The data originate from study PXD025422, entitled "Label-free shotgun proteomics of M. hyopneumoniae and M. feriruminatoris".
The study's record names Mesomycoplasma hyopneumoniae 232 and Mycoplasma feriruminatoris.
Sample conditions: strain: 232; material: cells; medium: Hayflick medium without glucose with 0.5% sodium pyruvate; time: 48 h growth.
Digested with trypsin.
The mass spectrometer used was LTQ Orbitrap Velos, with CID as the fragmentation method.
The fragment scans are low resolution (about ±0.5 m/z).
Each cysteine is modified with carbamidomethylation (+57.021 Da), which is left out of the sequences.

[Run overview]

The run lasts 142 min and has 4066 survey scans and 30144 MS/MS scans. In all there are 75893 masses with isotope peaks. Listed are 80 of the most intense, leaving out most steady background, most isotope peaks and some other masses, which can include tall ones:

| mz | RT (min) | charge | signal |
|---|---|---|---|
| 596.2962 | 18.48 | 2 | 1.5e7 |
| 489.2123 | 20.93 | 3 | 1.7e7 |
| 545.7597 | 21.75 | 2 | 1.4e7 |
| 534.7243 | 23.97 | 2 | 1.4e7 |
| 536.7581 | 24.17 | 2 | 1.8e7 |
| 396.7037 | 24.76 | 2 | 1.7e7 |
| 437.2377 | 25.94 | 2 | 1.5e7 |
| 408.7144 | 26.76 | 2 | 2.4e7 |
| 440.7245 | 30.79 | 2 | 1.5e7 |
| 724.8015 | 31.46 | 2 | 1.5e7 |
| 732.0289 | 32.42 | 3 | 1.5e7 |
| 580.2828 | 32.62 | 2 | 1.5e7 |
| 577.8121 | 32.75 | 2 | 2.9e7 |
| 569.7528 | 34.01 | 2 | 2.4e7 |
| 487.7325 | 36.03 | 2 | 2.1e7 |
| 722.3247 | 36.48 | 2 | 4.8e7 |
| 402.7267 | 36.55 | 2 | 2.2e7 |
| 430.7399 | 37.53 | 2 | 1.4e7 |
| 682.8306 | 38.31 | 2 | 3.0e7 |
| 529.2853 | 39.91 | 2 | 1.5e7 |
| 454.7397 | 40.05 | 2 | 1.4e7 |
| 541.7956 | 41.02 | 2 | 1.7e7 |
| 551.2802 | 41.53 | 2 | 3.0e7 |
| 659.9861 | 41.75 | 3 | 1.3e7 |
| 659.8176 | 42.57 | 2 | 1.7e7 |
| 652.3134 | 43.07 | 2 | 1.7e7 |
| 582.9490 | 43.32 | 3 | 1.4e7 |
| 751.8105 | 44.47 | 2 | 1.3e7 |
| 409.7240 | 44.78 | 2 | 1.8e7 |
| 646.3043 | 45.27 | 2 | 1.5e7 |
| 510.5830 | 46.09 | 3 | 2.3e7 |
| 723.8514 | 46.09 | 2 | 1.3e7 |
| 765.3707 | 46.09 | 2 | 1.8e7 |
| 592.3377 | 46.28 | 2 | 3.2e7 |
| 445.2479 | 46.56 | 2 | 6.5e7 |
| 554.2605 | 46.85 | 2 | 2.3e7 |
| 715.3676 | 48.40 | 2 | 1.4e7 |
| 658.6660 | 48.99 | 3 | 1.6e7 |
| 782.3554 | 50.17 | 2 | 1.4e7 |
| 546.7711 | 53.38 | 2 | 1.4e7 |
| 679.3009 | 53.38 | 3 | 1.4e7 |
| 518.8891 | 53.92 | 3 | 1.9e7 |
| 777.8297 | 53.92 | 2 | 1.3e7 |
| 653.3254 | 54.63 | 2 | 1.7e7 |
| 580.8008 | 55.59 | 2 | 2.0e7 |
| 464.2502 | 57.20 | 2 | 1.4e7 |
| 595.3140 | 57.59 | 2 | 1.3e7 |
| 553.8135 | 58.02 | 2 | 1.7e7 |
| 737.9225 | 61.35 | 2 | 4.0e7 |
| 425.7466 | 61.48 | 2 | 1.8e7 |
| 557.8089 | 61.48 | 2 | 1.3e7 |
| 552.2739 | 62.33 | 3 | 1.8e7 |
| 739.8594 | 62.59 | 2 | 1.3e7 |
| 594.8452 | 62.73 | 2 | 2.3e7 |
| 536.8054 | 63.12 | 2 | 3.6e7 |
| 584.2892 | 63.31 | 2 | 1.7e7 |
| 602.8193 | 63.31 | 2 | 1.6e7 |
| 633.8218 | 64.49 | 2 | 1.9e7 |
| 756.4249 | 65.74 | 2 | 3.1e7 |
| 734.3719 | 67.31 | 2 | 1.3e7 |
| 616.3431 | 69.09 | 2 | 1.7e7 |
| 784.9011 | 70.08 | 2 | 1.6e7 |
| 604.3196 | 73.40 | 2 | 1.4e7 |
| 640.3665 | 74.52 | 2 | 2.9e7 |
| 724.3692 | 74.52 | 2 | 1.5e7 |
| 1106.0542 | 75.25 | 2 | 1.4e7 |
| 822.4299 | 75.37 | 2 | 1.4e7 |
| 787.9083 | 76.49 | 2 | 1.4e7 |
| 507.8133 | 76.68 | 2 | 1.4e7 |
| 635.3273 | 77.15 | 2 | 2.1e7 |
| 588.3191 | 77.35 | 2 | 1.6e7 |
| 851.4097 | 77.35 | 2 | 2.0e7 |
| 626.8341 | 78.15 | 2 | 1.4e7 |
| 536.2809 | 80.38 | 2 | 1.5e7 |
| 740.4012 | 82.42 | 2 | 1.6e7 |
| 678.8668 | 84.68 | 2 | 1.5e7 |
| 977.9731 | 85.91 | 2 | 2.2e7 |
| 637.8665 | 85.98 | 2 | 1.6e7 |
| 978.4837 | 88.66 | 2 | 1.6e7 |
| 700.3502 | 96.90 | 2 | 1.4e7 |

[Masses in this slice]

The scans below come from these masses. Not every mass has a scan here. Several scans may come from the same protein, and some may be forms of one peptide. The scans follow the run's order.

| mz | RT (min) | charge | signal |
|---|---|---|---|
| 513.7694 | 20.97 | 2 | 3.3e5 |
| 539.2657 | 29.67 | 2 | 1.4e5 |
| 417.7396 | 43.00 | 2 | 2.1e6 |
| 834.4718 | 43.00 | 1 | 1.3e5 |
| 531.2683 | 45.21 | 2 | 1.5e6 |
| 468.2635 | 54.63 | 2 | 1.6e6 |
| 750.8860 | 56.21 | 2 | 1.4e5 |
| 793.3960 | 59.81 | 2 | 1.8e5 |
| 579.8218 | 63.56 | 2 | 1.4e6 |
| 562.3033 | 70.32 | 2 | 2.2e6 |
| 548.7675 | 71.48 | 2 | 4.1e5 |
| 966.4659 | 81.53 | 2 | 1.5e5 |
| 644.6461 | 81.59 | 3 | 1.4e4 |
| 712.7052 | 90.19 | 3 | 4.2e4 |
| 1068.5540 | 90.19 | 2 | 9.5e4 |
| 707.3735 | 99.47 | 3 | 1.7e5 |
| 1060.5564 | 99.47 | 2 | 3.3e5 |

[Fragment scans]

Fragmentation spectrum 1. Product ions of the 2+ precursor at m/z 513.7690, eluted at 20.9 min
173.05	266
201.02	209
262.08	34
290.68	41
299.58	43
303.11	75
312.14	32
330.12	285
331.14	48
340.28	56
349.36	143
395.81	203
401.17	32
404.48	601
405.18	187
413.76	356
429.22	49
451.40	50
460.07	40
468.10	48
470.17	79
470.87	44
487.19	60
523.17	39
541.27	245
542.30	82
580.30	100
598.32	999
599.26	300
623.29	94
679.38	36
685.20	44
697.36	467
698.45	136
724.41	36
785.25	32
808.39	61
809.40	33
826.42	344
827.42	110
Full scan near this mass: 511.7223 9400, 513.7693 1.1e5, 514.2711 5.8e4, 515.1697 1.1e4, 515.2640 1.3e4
First choice: SLEVGHTQR
Match confidence: confident, 99%
Alternative assignments: -
Ions assigned:
173.05	266	a2
201.02	209	b2
262.08	34	none
290.68	41	y5-H2O²⁺
299.58	43	y5²⁺
303.11	75	y2
312.14	32	b3-H2O
330.12	285	b3
331.14	48	none
340.28	56	none
349.36	143	y6²⁺
395.81	203	none
401.17	32	none
404.48	601	none
405.18	187	none
413.76	356	y7²⁺
429.22	49	b4
451.40	50	none
460.07	40	none
468.10	48	none
470.17	79	y8²⁺
470.87	44	none
487.19	60	none
523.17	39	y4-H2O
541.27	245	y4
542.30	82	y4 iso1
580.30	100	y5-H2O
598.32	999	y5
599.26	300	y5 iso1
623.29	94	b6
679.38	36	y6-H2O
685.20	44	none
697.36	467	y6
698.45	136	y6 iso1
724.41	36	b7
785.25	32	none
808.39	61	y7-H2O
809.40	33	none
826.42	344	y7
827.42	110	y7 iso1

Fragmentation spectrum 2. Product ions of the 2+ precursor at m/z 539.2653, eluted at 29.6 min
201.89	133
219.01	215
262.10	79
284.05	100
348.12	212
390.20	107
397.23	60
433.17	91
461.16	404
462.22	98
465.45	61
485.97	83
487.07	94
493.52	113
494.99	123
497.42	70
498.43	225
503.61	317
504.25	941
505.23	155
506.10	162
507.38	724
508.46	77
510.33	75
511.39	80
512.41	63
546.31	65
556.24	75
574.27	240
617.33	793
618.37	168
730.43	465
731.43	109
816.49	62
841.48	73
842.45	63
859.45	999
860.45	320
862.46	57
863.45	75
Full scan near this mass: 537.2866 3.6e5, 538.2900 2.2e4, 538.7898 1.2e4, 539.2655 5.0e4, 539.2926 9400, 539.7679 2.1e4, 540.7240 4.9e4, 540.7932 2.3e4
First choice: AM(ox)ELINQDK
Match confidence: confident, 99%
Alternative assignments: -
Ions assigned:
201.89	133	none
219.01	215	b2
262.10	79	y2
284.05	100	none
348.12	212	b3
390.20	107	y3
397.23	60	none
433.17	91	a4
461.16	404	b4
462.22	98	b4 iso1
465.45	61	none
485.97	83	none
487.07	94	none
493.52	113	none
494.99	123	y8-H2O²⁺
497.42	70	none
498.43	225	none
503.61	317	y8²⁺
504.25	941	y4
505.23	155	y4 iso1
506.10	162	none
507.38	724	none
508.46	77	none
510.33	75	none
511.39	80	none
512.41	63	none
546.31	65	a5
556.24	75	b5-H2O
574.27	240	b5
617.33	793	y5
618.37	168	y5 iso1
730.43	465	y6
731.43	109	y6 iso1
816.49	62	b7
841.48	73	y7-H2O
842.45	63	none
859.45	999	y7
860.45	320	y7 iso1
862.46	57	none
863.45	75	none

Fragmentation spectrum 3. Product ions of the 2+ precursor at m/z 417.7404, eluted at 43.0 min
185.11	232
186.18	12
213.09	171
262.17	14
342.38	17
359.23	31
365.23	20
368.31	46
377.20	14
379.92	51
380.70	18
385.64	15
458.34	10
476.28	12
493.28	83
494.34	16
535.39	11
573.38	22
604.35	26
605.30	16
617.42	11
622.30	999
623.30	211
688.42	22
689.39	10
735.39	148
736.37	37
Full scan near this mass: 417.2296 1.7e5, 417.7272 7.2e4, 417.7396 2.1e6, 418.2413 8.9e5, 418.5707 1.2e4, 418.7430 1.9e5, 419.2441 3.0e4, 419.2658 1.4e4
First choice: VLEQFAK
Match confidence: confident, 99%
Alternative assignments: -
Ions assigned:
185.11	232	a2
186.18	12	none
213.09	171	b2
262.17	14	none
342.38	17	none
359.23	31	y6-H2O²⁺
365.23	20	y3
368.31	46	y6²⁺
377.20	14	none
379.92	51	none
380.70	18	none
385.64	15	none
458.34	10	none
476.28	12	none
493.28	83	y4
494.34	16	y4 iso1
535.39	11	none
573.38	22	none
604.35	26	y5-H2O
605.30	16	none
617.42	11	none
622.30	999	y5
623.30	211	y5 iso1
688.42	22	b6
689.39	10	b6 iso1
735.39	148	y6
736.37	37	y6 iso1

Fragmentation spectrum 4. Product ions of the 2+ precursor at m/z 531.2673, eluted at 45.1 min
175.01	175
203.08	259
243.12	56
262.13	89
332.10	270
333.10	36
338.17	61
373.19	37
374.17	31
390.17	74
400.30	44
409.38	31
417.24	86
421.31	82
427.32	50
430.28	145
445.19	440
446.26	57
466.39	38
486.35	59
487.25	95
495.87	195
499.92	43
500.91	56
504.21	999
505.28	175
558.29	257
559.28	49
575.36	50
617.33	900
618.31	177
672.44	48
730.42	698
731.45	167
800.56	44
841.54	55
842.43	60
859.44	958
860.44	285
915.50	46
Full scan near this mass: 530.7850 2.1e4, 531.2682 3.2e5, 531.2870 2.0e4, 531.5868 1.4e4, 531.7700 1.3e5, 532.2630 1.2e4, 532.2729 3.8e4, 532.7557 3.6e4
Against scan 2, this peptide measures about 16.00 Da lighter. Shared peaks include that scan's y2, y3, y4, y5, y6 and y7. Moved by the same mass, divided by the ion's charge: that scan's b2 to 203.08, b3 to 332.10, b4 to 445.19, b5 to 558.29, y8²⁺ to 495.87.
First choice: AMELINQDK
Match confidence: confident, 99%
Alternative assignments: -
Ions assigned:
175.01	175	a2
203.08	259	b2
243.12	56	none
262.13	89	y2
332.10	270	b3
333.10	36	none
338.17	61	none
373.19	37	y3-NH3
374.17	31	none
390.17	74	y3
400.30	44	none
409.38	31	none
417.24	86	a4
421.31	82	y7-H2O²⁺
427.32	50	b4-H2O
430.28	145	y7²⁺
445.19	440	b4
446.26	57	b4 iso1
466.39	38	none
486.35	59	y4-H2O
487.25	95	none
495.87	195	y8²⁺
499.92	43	none
500.91	56	none
504.21	999	y4
505.28	175	y4 iso1
558.29	257	b5
559.28	49	b5 iso1
575.36	50	none
617.33	900	y5
618.31	177	y5 iso1
672.44	48	b6
730.42	698	y6
731.45	167	y6 iso1
800.56	44	none
841.54	55	y7-H2O
842.43	60	y7-NH3
859.44	958	y7
860.44	285	y7 iso1
915.50	46	b8

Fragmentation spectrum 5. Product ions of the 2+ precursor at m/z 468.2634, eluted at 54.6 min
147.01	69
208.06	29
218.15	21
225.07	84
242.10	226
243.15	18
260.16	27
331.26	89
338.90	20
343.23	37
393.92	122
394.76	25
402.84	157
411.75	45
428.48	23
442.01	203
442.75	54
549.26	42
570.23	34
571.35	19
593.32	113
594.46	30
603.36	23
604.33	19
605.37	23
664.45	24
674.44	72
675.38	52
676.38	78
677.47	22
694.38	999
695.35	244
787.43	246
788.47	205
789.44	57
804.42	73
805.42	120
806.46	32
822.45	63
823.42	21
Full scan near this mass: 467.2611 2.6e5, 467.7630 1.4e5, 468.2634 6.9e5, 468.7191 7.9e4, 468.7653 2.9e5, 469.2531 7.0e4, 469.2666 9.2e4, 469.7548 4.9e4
First choice: IQTFDIAK
Match confidence: fairly confident, 90%
Alternative assignments: -
Ions assigned:
147.01	69	y1
208.06	29	none
218.15	21	y2
225.07	84	b2-NH3
242.10	226	b2
243.15	18	none
260.16	27	none
331.26	89	y3
338.90	20	none
343.23	37	b3
393.92	122	none
394.76	25	none
402.84	157	y7-H2O²⁺
411.75	45	y7²⁺
428.48	23	none
442.01	203	none
442.75	54	none
549.26	42	none
570.23	34	none
571.35	19	none
593.32	113	y5
594.46	30	y5 iso1
603.36	23	none
604.33	19	none
605.37	23	b5
664.45	24	none
674.44	72	none
675.38	52	none
676.38	78	y6-H2O
677.47	22	y6-H2O iso1
694.38	999	y6
695.35	244	y6 iso1
787.43	246	none
788.47	205	none
789.44	57	b7
804.42	73	y7-H2O
805.42	120	y7-NH3
806.46	32	y7-NH3 iso1
822.45	63	y7
823.42	21	y7 iso1

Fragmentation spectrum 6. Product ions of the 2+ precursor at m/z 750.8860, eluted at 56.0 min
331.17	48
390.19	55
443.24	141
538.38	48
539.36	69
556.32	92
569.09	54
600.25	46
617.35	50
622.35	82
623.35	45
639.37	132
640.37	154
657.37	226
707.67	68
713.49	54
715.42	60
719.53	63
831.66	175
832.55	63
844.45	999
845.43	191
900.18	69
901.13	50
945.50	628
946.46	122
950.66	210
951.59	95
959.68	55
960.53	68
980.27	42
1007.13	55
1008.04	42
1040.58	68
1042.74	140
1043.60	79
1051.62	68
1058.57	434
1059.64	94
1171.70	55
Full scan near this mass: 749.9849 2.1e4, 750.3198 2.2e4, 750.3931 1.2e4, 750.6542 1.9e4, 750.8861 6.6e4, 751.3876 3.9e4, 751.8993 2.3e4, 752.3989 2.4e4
First choice: NTNILTPEEVSQR
Match confidence: fairly confident, 90%
Alternative assignments: -
Ions assigned:
331.17	48	none
390.19	55	y3
443.24	141	b4
538.38	48	b5-H2O
539.36	69	b5-NH3
556.32	92	b5
569.09	54	none
600.25	46	y5-H2O
617.35	50	none
622.35	82	none
623.35	45	none
639.37	132	b6-H2O
640.37	154	b6-NH3
657.37	226	b6
707.67	68	none
713.49	54	none
715.42	60	none
719.53	63	none
831.66	175	none
832.55	63	none
844.45	999	y7
845.43	191	y7 iso1
900.18	69	none
901.13	50	none
945.50	628	y8
946.46	122	y8 iso1
950.66	210	none
951.59	95	none
959.68	55	none
960.53	68	none
980.27	42	none
1007.13	55	none
1008.04	42	none
1040.58	68	y9-H2O
1042.74	140	none
1043.60	79	none
1051.62	68	none
1058.57	434	y9
1059.64	94	y9 iso1
1171.70	55	y10

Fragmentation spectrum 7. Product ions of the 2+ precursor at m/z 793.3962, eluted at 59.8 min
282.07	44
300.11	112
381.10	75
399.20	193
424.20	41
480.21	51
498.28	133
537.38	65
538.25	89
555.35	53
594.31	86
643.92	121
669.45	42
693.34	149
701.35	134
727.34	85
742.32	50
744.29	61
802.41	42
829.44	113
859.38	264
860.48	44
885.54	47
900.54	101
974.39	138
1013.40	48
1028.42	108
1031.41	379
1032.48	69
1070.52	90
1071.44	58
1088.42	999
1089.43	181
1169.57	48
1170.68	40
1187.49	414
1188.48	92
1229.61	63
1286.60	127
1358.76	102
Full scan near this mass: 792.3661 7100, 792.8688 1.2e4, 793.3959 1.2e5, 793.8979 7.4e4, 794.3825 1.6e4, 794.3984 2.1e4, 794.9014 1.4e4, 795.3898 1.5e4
First choice: SLVVVGGDGTYNGGYK
Match confidence: confident, 99%
Alternative assignments: -
Ions assigned:
282.07	44	b3-H2O
300.11	112	b3
381.10	75	b4-H2O
399.20	193	b4
424.20	41	y4
480.21	51	b5-H2O
498.28	133	b5
537.38	65	b6-H2O
538.25	89	y5
555.35	53	b6
594.31	86	b7-H2O
643.92	121	y13²⁺
669.45	42	none
693.34	149	y14²⁺
701.35	134	y6
727.34	85	b8
742.32	50	none
744.29	61	none
802.41	42	y7
829.44	113	none
859.38	264	y8
860.48	44	y8 iso1
885.54	47	b10
900.54	101	none
974.39	138	y9
1013.40	48	y10-H2O
1028.42	108	none
1031.41	379	y10
1032.48	69	y10 iso1
1070.52	90	y11-H2O
1071.44	58	none
1088.42	999	y11
1089.43	181	y11 iso1
1169.57	48	y12-H2O
1170.68	40	y12-H2O iso1
1187.49	414	y12
1188.48	92	y12 iso1
1229.61	63	none
1286.60	127	y13
1358.76	102	none

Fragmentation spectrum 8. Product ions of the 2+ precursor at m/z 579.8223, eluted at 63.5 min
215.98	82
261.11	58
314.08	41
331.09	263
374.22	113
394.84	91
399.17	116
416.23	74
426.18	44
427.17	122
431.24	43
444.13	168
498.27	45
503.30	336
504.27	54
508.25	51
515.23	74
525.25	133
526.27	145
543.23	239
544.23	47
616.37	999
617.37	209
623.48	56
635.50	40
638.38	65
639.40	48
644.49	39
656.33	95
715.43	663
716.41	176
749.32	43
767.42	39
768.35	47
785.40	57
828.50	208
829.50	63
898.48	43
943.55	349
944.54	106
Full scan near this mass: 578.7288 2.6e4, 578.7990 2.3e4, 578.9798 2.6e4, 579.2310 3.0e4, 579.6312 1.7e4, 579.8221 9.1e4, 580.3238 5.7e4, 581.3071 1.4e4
First choice: TNDLVLEINK
Match confidence: confident, 99%
Alternative assignments: -
Ions assigned:
215.98	82	b2
261.11	58	y2
314.08	41	b3-NH3
331.09	263	b3
374.22	113	y3
394.84	91	none
399.17	116	none
416.23	74	a4
426.18	44	b4-H2O
427.17	122	b4-NH3
431.24	43	none
444.13	168	b4
498.27	45	none
503.30	336	y4
504.27	54	y4 iso1
508.25	51	none
515.23	74	a5
525.25	133	b5-H2O
526.27	145	b5-NH3
543.23	239	b5
544.23	47	b5 iso1
616.37	999	y5
617.37	209	y5 iso1
623.48	56	none
635.50	40	none
638.38	65	b6-H2O
639.40	48	none
644.49	39	none
656.33	95	b6
715.43	663	y6
716.41	176	y6 iso1
749.32	43	none
767.42	39	b7-H2O
768.35	47	b7-NH3
785.40	57	b7
828.50	208	y7
829.50	63	y7 iso1
898.48	43	b8
943.55	349	y8
944.54	106	y8 iso1

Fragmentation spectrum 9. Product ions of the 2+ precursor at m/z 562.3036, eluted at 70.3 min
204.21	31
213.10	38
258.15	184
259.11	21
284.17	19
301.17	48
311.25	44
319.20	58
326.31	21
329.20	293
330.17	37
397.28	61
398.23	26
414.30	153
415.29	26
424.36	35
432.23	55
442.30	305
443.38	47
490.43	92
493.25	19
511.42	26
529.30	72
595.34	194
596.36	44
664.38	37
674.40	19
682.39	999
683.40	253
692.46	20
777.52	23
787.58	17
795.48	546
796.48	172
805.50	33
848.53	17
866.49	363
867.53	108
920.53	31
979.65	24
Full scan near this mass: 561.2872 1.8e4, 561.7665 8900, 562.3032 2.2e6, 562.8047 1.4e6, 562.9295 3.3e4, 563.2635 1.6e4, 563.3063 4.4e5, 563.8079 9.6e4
First choice: SGLAISYLDGK
Match confidence: confident, 99%
Alternative assignments: -
Ions assigned:
204.21	31	y2
213.10	38	none
258.15	184	b3
259.11	21	none
284.17	19	none
301.17	48	none
311.25	44	b4-H2O
319.20	58	y3
326.31	21	none
329.20	293	b4
330.17	37	none
397.28	61	none
398.23	26	none
414.30	153	y4-H2O or a5
415.29	26	none
424.36	35	b5-H2O
432.23	55	y4
442.30	305	b5
443.38	47	b5 iso1
490.43	92	y9²⁺
493.25	19	none
511.42	26	b6-H2O
529.30	72	b6
595.34	194	y5
596.36	44	y5 iso1
664.38	37	none
674.40	19	b7-H2O
682.39	999	y6
683.40	253	y6 iso1
692.46	20	b7
777.52	23	none
787.58	17	none
795.48	546	y7
796.48	172	y7 iso1
805.50	33	b8
848.53	17	y8-H2O
866.49	363	y8
867.53	108	y8 iso1
920.53	31	b9
979.65	24	y9

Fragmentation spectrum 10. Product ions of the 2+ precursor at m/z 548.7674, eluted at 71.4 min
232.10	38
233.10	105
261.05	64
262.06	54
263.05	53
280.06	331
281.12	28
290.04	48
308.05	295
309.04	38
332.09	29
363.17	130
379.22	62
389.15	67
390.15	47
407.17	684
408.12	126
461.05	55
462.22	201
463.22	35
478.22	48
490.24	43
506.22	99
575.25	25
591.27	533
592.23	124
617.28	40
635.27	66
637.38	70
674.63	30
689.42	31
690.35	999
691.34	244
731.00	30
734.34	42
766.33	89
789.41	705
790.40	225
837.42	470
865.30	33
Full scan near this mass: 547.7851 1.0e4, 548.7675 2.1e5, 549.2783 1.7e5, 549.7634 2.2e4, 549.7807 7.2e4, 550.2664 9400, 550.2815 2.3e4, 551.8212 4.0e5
First choice: CFVVEVMGR
Match confidence: confident, 99%
Alternative assignments: -
Ions assigned:
232.10	38	y2
233.10	105	none
261.05	64	none
262.06	54	none
263.05	53	none
280.06	331	a2
281.12	28	none
290.04	48	b2-H2O
308.05	295	b2
309.04	38	none
332.09	29	none
363.17	130	y3
379.22	62	a3
389.15	67	b3-H2O
390.15	47	none
407.17	684	b3
408.12	126	b3 iso1
461.05	55	none
462.22	201	y4
463.22	35	y4 iso1
478.22	48	a4
490.24	43	none
506.22	99	b4
575.25	25	none
591.27	533	y5
592.23	124	y5 iso1
617.28	40	b5-H2O
635.27	66	b5
637.38	70	none
674.63	30	none
689.42	31	none
690.35	999	y6
691.34	244	y6 iso1
731.00	30	none
734.34	42	b6
766.33	89	none
789.41	705	y7
790.40	225	y7 iso1
837.42	470	a7
865.30	33	b7

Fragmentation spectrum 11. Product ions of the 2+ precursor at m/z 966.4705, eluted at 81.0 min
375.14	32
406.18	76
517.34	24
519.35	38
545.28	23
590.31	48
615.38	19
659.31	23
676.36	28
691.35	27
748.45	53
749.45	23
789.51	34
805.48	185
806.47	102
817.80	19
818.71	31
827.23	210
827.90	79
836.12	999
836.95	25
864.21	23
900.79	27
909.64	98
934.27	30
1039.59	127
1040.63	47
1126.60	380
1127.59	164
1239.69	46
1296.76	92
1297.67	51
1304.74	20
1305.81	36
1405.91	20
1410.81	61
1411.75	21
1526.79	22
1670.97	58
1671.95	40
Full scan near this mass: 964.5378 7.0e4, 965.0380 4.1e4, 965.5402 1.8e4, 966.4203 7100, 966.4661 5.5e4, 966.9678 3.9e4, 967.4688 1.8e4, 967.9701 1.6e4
First choice: NFPYNGISSFGGTAIGSSR
Match confidence: confident, 99%
Alternative assignments: -
Ions assigned:
375.14	32	none
406.18	76	y4
517.34	24	none
519.35	38	y5
545.28	23	none
590.31	48	y6
615.38	19	none
659.31	23	none
676.36	28	b6-NH3
691.35	27	y7
748.45	53	y8
749.45	23	y8 iso1
789.51	34	b7-NH3
805.48	185	y9
806.47	102	b7
817.80	19	none
818.71	31	none
827.23	210	y17-H2O²⁺
827.90	79	none
836.12	999	y17²⁺
836.95	25	none
864.21	23	none
900.79	27	none
909.64	98	y18²⁺
934.27	30	none
1039.59	127	y11
1040.63	47	y11 iso1
1126.60	380	y12
1127.59	164	b10
1239.69	46	y13
1296.76	92	y14
1297.67	51	y14 iso1
1304.74	20	none
1305.81	36	none
1405.91	20	none
1410.81	61	y15
1411.75	21	y15 iso1
1526.79	22	b15
1670.97	58	none
1671.95	40	none

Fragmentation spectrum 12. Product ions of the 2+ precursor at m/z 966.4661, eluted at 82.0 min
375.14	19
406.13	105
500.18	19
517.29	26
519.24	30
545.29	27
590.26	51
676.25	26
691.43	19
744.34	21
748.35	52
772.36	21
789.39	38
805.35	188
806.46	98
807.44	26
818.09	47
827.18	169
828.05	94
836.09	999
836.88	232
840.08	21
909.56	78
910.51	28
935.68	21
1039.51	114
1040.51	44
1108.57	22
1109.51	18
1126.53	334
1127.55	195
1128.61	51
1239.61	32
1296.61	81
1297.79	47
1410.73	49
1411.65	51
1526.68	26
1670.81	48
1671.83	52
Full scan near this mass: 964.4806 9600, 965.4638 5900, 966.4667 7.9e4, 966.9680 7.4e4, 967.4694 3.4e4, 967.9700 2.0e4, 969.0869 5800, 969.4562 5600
The same precursor as scan 11. Shared peaks include that scan's y9, y11, y12, y13, y14, y15, y17²⁺ and y18²⁺.
First choice: NFPYNGISSFGGTAIGSSR
Match confidence: confident, 99%
Alternative assignments: -
Ions assigned:
375.14	19	none
406.13	105	y4
500.18	19	none
517.29	26	none
519.24	30	y5
545.29	27	none
590.26	51	y6
676.25	26	b6-NH3
691.43	19	y7
744.34	21	none
748.35	52	y8
772.36	21	none
789.39	38	b7-NH3
805.35	188	y9
806.46	98	none
807.44	26	none
818.09	47	none
827.18	169	y17-H2O²⁺
828.05	94	none
836.09	999	y17²⁺
836.88	232	none
840.08	21	none
909.56	78	y18²⁺
910.51	28	none
935.68	21	none
1039.51	114	y11
1040.51	44	y11 iso1
1108.57	22	y12-H2O
1109.51	18	none
1126.53	334	y12
1127.55	195	b10
1128.61	51	b10 iso1
1239.61	32	y13
1296.61	81	y14
1297.79	47	y14 iso1
1410.73	49	y15
1411.65	51	y15 iso1
1526.68	26	b15
1670.81	48	none
1671.83	52	none

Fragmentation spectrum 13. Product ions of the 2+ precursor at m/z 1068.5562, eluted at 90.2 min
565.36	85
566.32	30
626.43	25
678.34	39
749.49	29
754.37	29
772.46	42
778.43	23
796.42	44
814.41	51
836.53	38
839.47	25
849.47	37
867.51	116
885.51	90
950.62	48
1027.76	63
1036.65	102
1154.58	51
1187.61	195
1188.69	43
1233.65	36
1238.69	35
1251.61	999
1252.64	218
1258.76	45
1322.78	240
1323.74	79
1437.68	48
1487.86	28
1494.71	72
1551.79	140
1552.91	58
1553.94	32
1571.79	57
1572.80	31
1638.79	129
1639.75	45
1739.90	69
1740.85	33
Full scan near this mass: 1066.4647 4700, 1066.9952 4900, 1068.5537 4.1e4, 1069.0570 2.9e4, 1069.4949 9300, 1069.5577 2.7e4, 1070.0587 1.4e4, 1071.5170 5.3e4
First choice: IGILTSGGDAPGM(ox)NSAISFLAK
Match confidence: confident, 99%
Alternative assignments: -
Ions assigned:
565.36	85	y5
566.32	30	y5 iso1
626.43	25	y12²⁺
678.34	39	y6
749.49	29	y7
754.37	29	none
772.46	42	none
778.43	23	none
796.42	44	b9-H2O
814.41	51	b9
836.53	38	y8
839.47	25	none
849.47	37	none
867.51	116	b10-H2O
885.51	90	b10
950.62	48	y9
1027.76	63	none
1036.65	102	none
1154.58	51	y11
1187.61	195	none
1188.69	43	none
1233.65	36	y12-H2O
1238.69	35	none
1251.61	999	y12
1252.64	218	y12 iso1
1258.76	45	none
1322.78	240	y13
1323.74	79	y13 iso1
1437.68	48	y14
1487.86	28	none
1494.71	72	y15
1551.79	140	y16
1552.91	58	y16 iso1
1553.94	32	none
1571.79	57	b17
1572.80	31	b17 iso1
1638.79	129	y17
1639.75	45	y17 iso1
1739.90	69	y18
1740.85	33	y18 iso1

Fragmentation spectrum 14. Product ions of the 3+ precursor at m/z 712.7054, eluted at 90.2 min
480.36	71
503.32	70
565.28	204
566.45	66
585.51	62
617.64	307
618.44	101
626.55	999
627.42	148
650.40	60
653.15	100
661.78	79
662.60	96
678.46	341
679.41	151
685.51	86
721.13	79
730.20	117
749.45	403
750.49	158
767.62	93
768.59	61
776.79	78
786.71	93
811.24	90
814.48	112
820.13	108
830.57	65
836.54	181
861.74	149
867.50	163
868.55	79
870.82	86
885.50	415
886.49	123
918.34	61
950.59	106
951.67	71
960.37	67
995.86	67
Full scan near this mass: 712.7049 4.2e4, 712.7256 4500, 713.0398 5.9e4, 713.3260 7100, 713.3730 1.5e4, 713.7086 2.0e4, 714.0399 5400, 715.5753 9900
The same neutral mass as scan 13, in a different charge state and at about the same time. The peaks in common include scan 13's b9, b10, y5, y6, y7, y8, y9 and y12²⁺.
First choice: IGILTSGGDAPGM(ox)NSAISFLAK
Match confidence: fairly confident, 90%
Alternative assignments: -
Ions assigned:
480.36	71	b5-H2O
503.32	70	none
565.28	204	y5
566.45	66	y5 iso1
585.51	62	none
617.64	307	none
618.44	101	none
626.55	999	y12²⁺
627.42	148	none
650.40	60	none
653.15	100	none
661.78	79	none
662.60	96	none
678.46	341	y6
679.41	151	y6 iso1
685.51	86	b15-H2O²⁺
721.13	79	none
730.20	117	b16²⁺
749.45	403	y7
750.49	158	y7 iso1
767.62	93	none
768.59	61	none
776.79	78	none
786.71	93	b17²⁺
811.24	90	none
814.48	112	b9
820.13	108	y17²⁺
830.57	65	none
836.54	181	y8
861.74	149	none
867.50	163	b10-H2O
868.55	79	b10-H2O iso1
870.82	86	y18²⁺
885.50	415	b10
886.49	123	b10 iso1
918.34	61	none
950.59	106	y9
951.67	71	y9 iso1
960.37	67	none
995.86	67	none

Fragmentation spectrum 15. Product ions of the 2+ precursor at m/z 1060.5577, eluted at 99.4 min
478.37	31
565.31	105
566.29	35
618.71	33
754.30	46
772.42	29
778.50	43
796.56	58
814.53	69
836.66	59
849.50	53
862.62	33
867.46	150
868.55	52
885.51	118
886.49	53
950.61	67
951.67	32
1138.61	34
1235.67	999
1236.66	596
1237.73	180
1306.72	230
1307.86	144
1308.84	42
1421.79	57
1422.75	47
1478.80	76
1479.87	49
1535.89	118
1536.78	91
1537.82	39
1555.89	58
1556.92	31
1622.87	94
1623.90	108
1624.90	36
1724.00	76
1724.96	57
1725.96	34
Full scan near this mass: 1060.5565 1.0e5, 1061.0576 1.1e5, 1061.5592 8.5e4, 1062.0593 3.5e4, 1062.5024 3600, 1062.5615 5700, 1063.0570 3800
Against scan 14, the neutral mass is about 15.99 Da lighter. The peaks in common include scan 14's b9, b10, y5, y8 and y9. Moved by the same mass, divided by the ion's charge: that scan's y12²⁺ to 618.71, y18²⁺ to 862.62.
First choice: IGILTSGGDAPGMNSAISFLAK
Match confidence: confident, 99%
Alternative assignments: -
Ions assigned:
478.37	31	y4
565.31	105	y5
566.29	35	y5 iso1
618.71	33	y12²⁺
754.30	46	none
772.42	29	none
778.50	43	none
796.56	58	b9-H2O
814.53	69	b9
836.66	59	y8
849.50	53	none
862.62	33	y18²⁺
867.46	150	b10-H2O
868.55	52	none
885.51	118	b10
886.49	53	b10 iso1
950.61	67	y9
951.67	32	y9 iso1
1138.61	34	y11
1235.67	999	y12
1236.66	596	y12 iso1
1237.73	180	none
1306.72	230	y13
1307.86	144	y13 iso1
1308.84	42	none
1421.79	57	y14
1422.75	47	y14 iso1
1478.80	76	y15
1479.87	49	y15 iso1
1535.89	118	y16
1536.78	91	y16 iso1
1537.82	39	none
1555.89	58	b17
1556.92	31	b17 iso1
1622.87	94	y17
1623.90	108	y17 iso1
1624.90	36	none
1724.00	76	y18
1724.96	57	y18 iso1
1725.96	34	none

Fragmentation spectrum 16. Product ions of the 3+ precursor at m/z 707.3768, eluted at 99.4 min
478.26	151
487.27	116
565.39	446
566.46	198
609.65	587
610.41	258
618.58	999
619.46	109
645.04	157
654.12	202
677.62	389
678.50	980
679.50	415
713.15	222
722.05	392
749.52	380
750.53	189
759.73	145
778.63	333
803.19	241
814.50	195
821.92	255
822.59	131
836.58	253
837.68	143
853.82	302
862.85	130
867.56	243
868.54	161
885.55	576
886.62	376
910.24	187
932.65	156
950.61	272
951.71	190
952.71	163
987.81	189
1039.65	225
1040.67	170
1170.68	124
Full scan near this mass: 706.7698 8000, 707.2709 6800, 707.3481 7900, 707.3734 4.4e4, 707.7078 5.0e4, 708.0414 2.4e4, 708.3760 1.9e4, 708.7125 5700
Same neutral mass as scan 15, in a different charge state and at about the same time. The peaks in common include scan 15's b9, b10, y4, y5, y8, y9, y12²⁺ and y18²⁺.
First choice: IGILTSGGDAPGMNSAISFLAK
Match confidence: fairly confident, 90%
Alternative assignments: -
Ions assigned:
478.26	151	y4
487.27	116	none
565.39	446	y5
566.46	198	y5 iso1
609.65	587	none
610.41	258	none
618.58	999	y12²⁺
619.46	109	none
645.04	157	y13-H2O²⁺
654.12	202	y13²⁺
677.62	389	b15-H2O²⁺
678.50	980	y6
679.50	415	y6 iso1
713.15	222	b16-H2O²⁺
722.05	392	b16²⁺
749.52	380	y7
750.53	189	y7 iso1
759.73	145	none
778.63	333	b17²⁺
803.19	241	none
814.50	195	b9
821.92	255	b18²⁺
822.59	131	none
836.58	253	y8
837.68	143	y8 iso1
853.82	302	none
862.85	130	y18²⁺
867.56	243	b10-H2O
868.54	161	b10-H2O iso1
885.55	576	b10
886.62	376	b10 iso1
910.24	187	none
932.65	156	y9-H2O
950.61	272	y9
951.71	190	y9 iso1
952.71	163	none
987.81	189	b21²⁺
1039.65	225	b12
1040.67	170	b12 iso1
1170.68	124	b13

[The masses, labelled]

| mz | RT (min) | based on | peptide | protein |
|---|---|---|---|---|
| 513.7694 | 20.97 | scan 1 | SLEVGHTQR | pfkA |
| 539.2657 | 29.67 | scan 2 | AM(ox)ELINQDK | pfkA |
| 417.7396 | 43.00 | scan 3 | VLEQFAK | pfkA |
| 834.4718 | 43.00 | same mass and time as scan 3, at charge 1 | VLEQFAK | pfkA |
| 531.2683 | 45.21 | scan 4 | AMELINQDK | pfkA |
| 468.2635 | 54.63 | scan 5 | IQTFDIAK | pfkA |
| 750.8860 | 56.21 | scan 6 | NTNILTPEEVSQR | pfkA |
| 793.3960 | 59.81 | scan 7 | SLVVVGGDGTYNGGYK | pfkA |
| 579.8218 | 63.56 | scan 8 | TNDLVLEINK | pfkA |
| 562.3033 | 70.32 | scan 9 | SGLAISYLDGK | pfkA |
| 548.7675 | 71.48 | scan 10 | CFVVEVMGR | pfkA |
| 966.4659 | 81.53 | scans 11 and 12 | NFPYNGISSFGGTAIGSSR | pfkA |
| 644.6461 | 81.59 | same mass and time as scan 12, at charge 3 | NFPYNGISSFGGTAIGSSR | pfkA |
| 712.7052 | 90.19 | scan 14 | IGILTSGGDAPGM(ox)NSAISFLAK | pfkA |
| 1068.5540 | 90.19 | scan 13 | IGILTSGGDAPGM(ox)NSAISFLAK | pfkA |
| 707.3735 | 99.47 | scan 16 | IGILTSGGDAPGMNSAISFLAK | pfkA |
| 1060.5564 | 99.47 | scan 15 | IGILTSGGDAPGMNSAISFLAK | pfkA |

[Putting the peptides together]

- Scans 1, 2, 3, 4, 5, 6, 7, 8, 9, 10, 11, 12, 13, 14, 15 and 16: 11 peptides of ATP-dependent 6-phosphofructokinase (pfkA, Q601D3, Mesomycoplasma hyopneumoniae). These scans cover residues 5-26, 55-73, 97-112, 164-172, 193-212, 246-254, 273-300 and 309-318 of its 322 residues.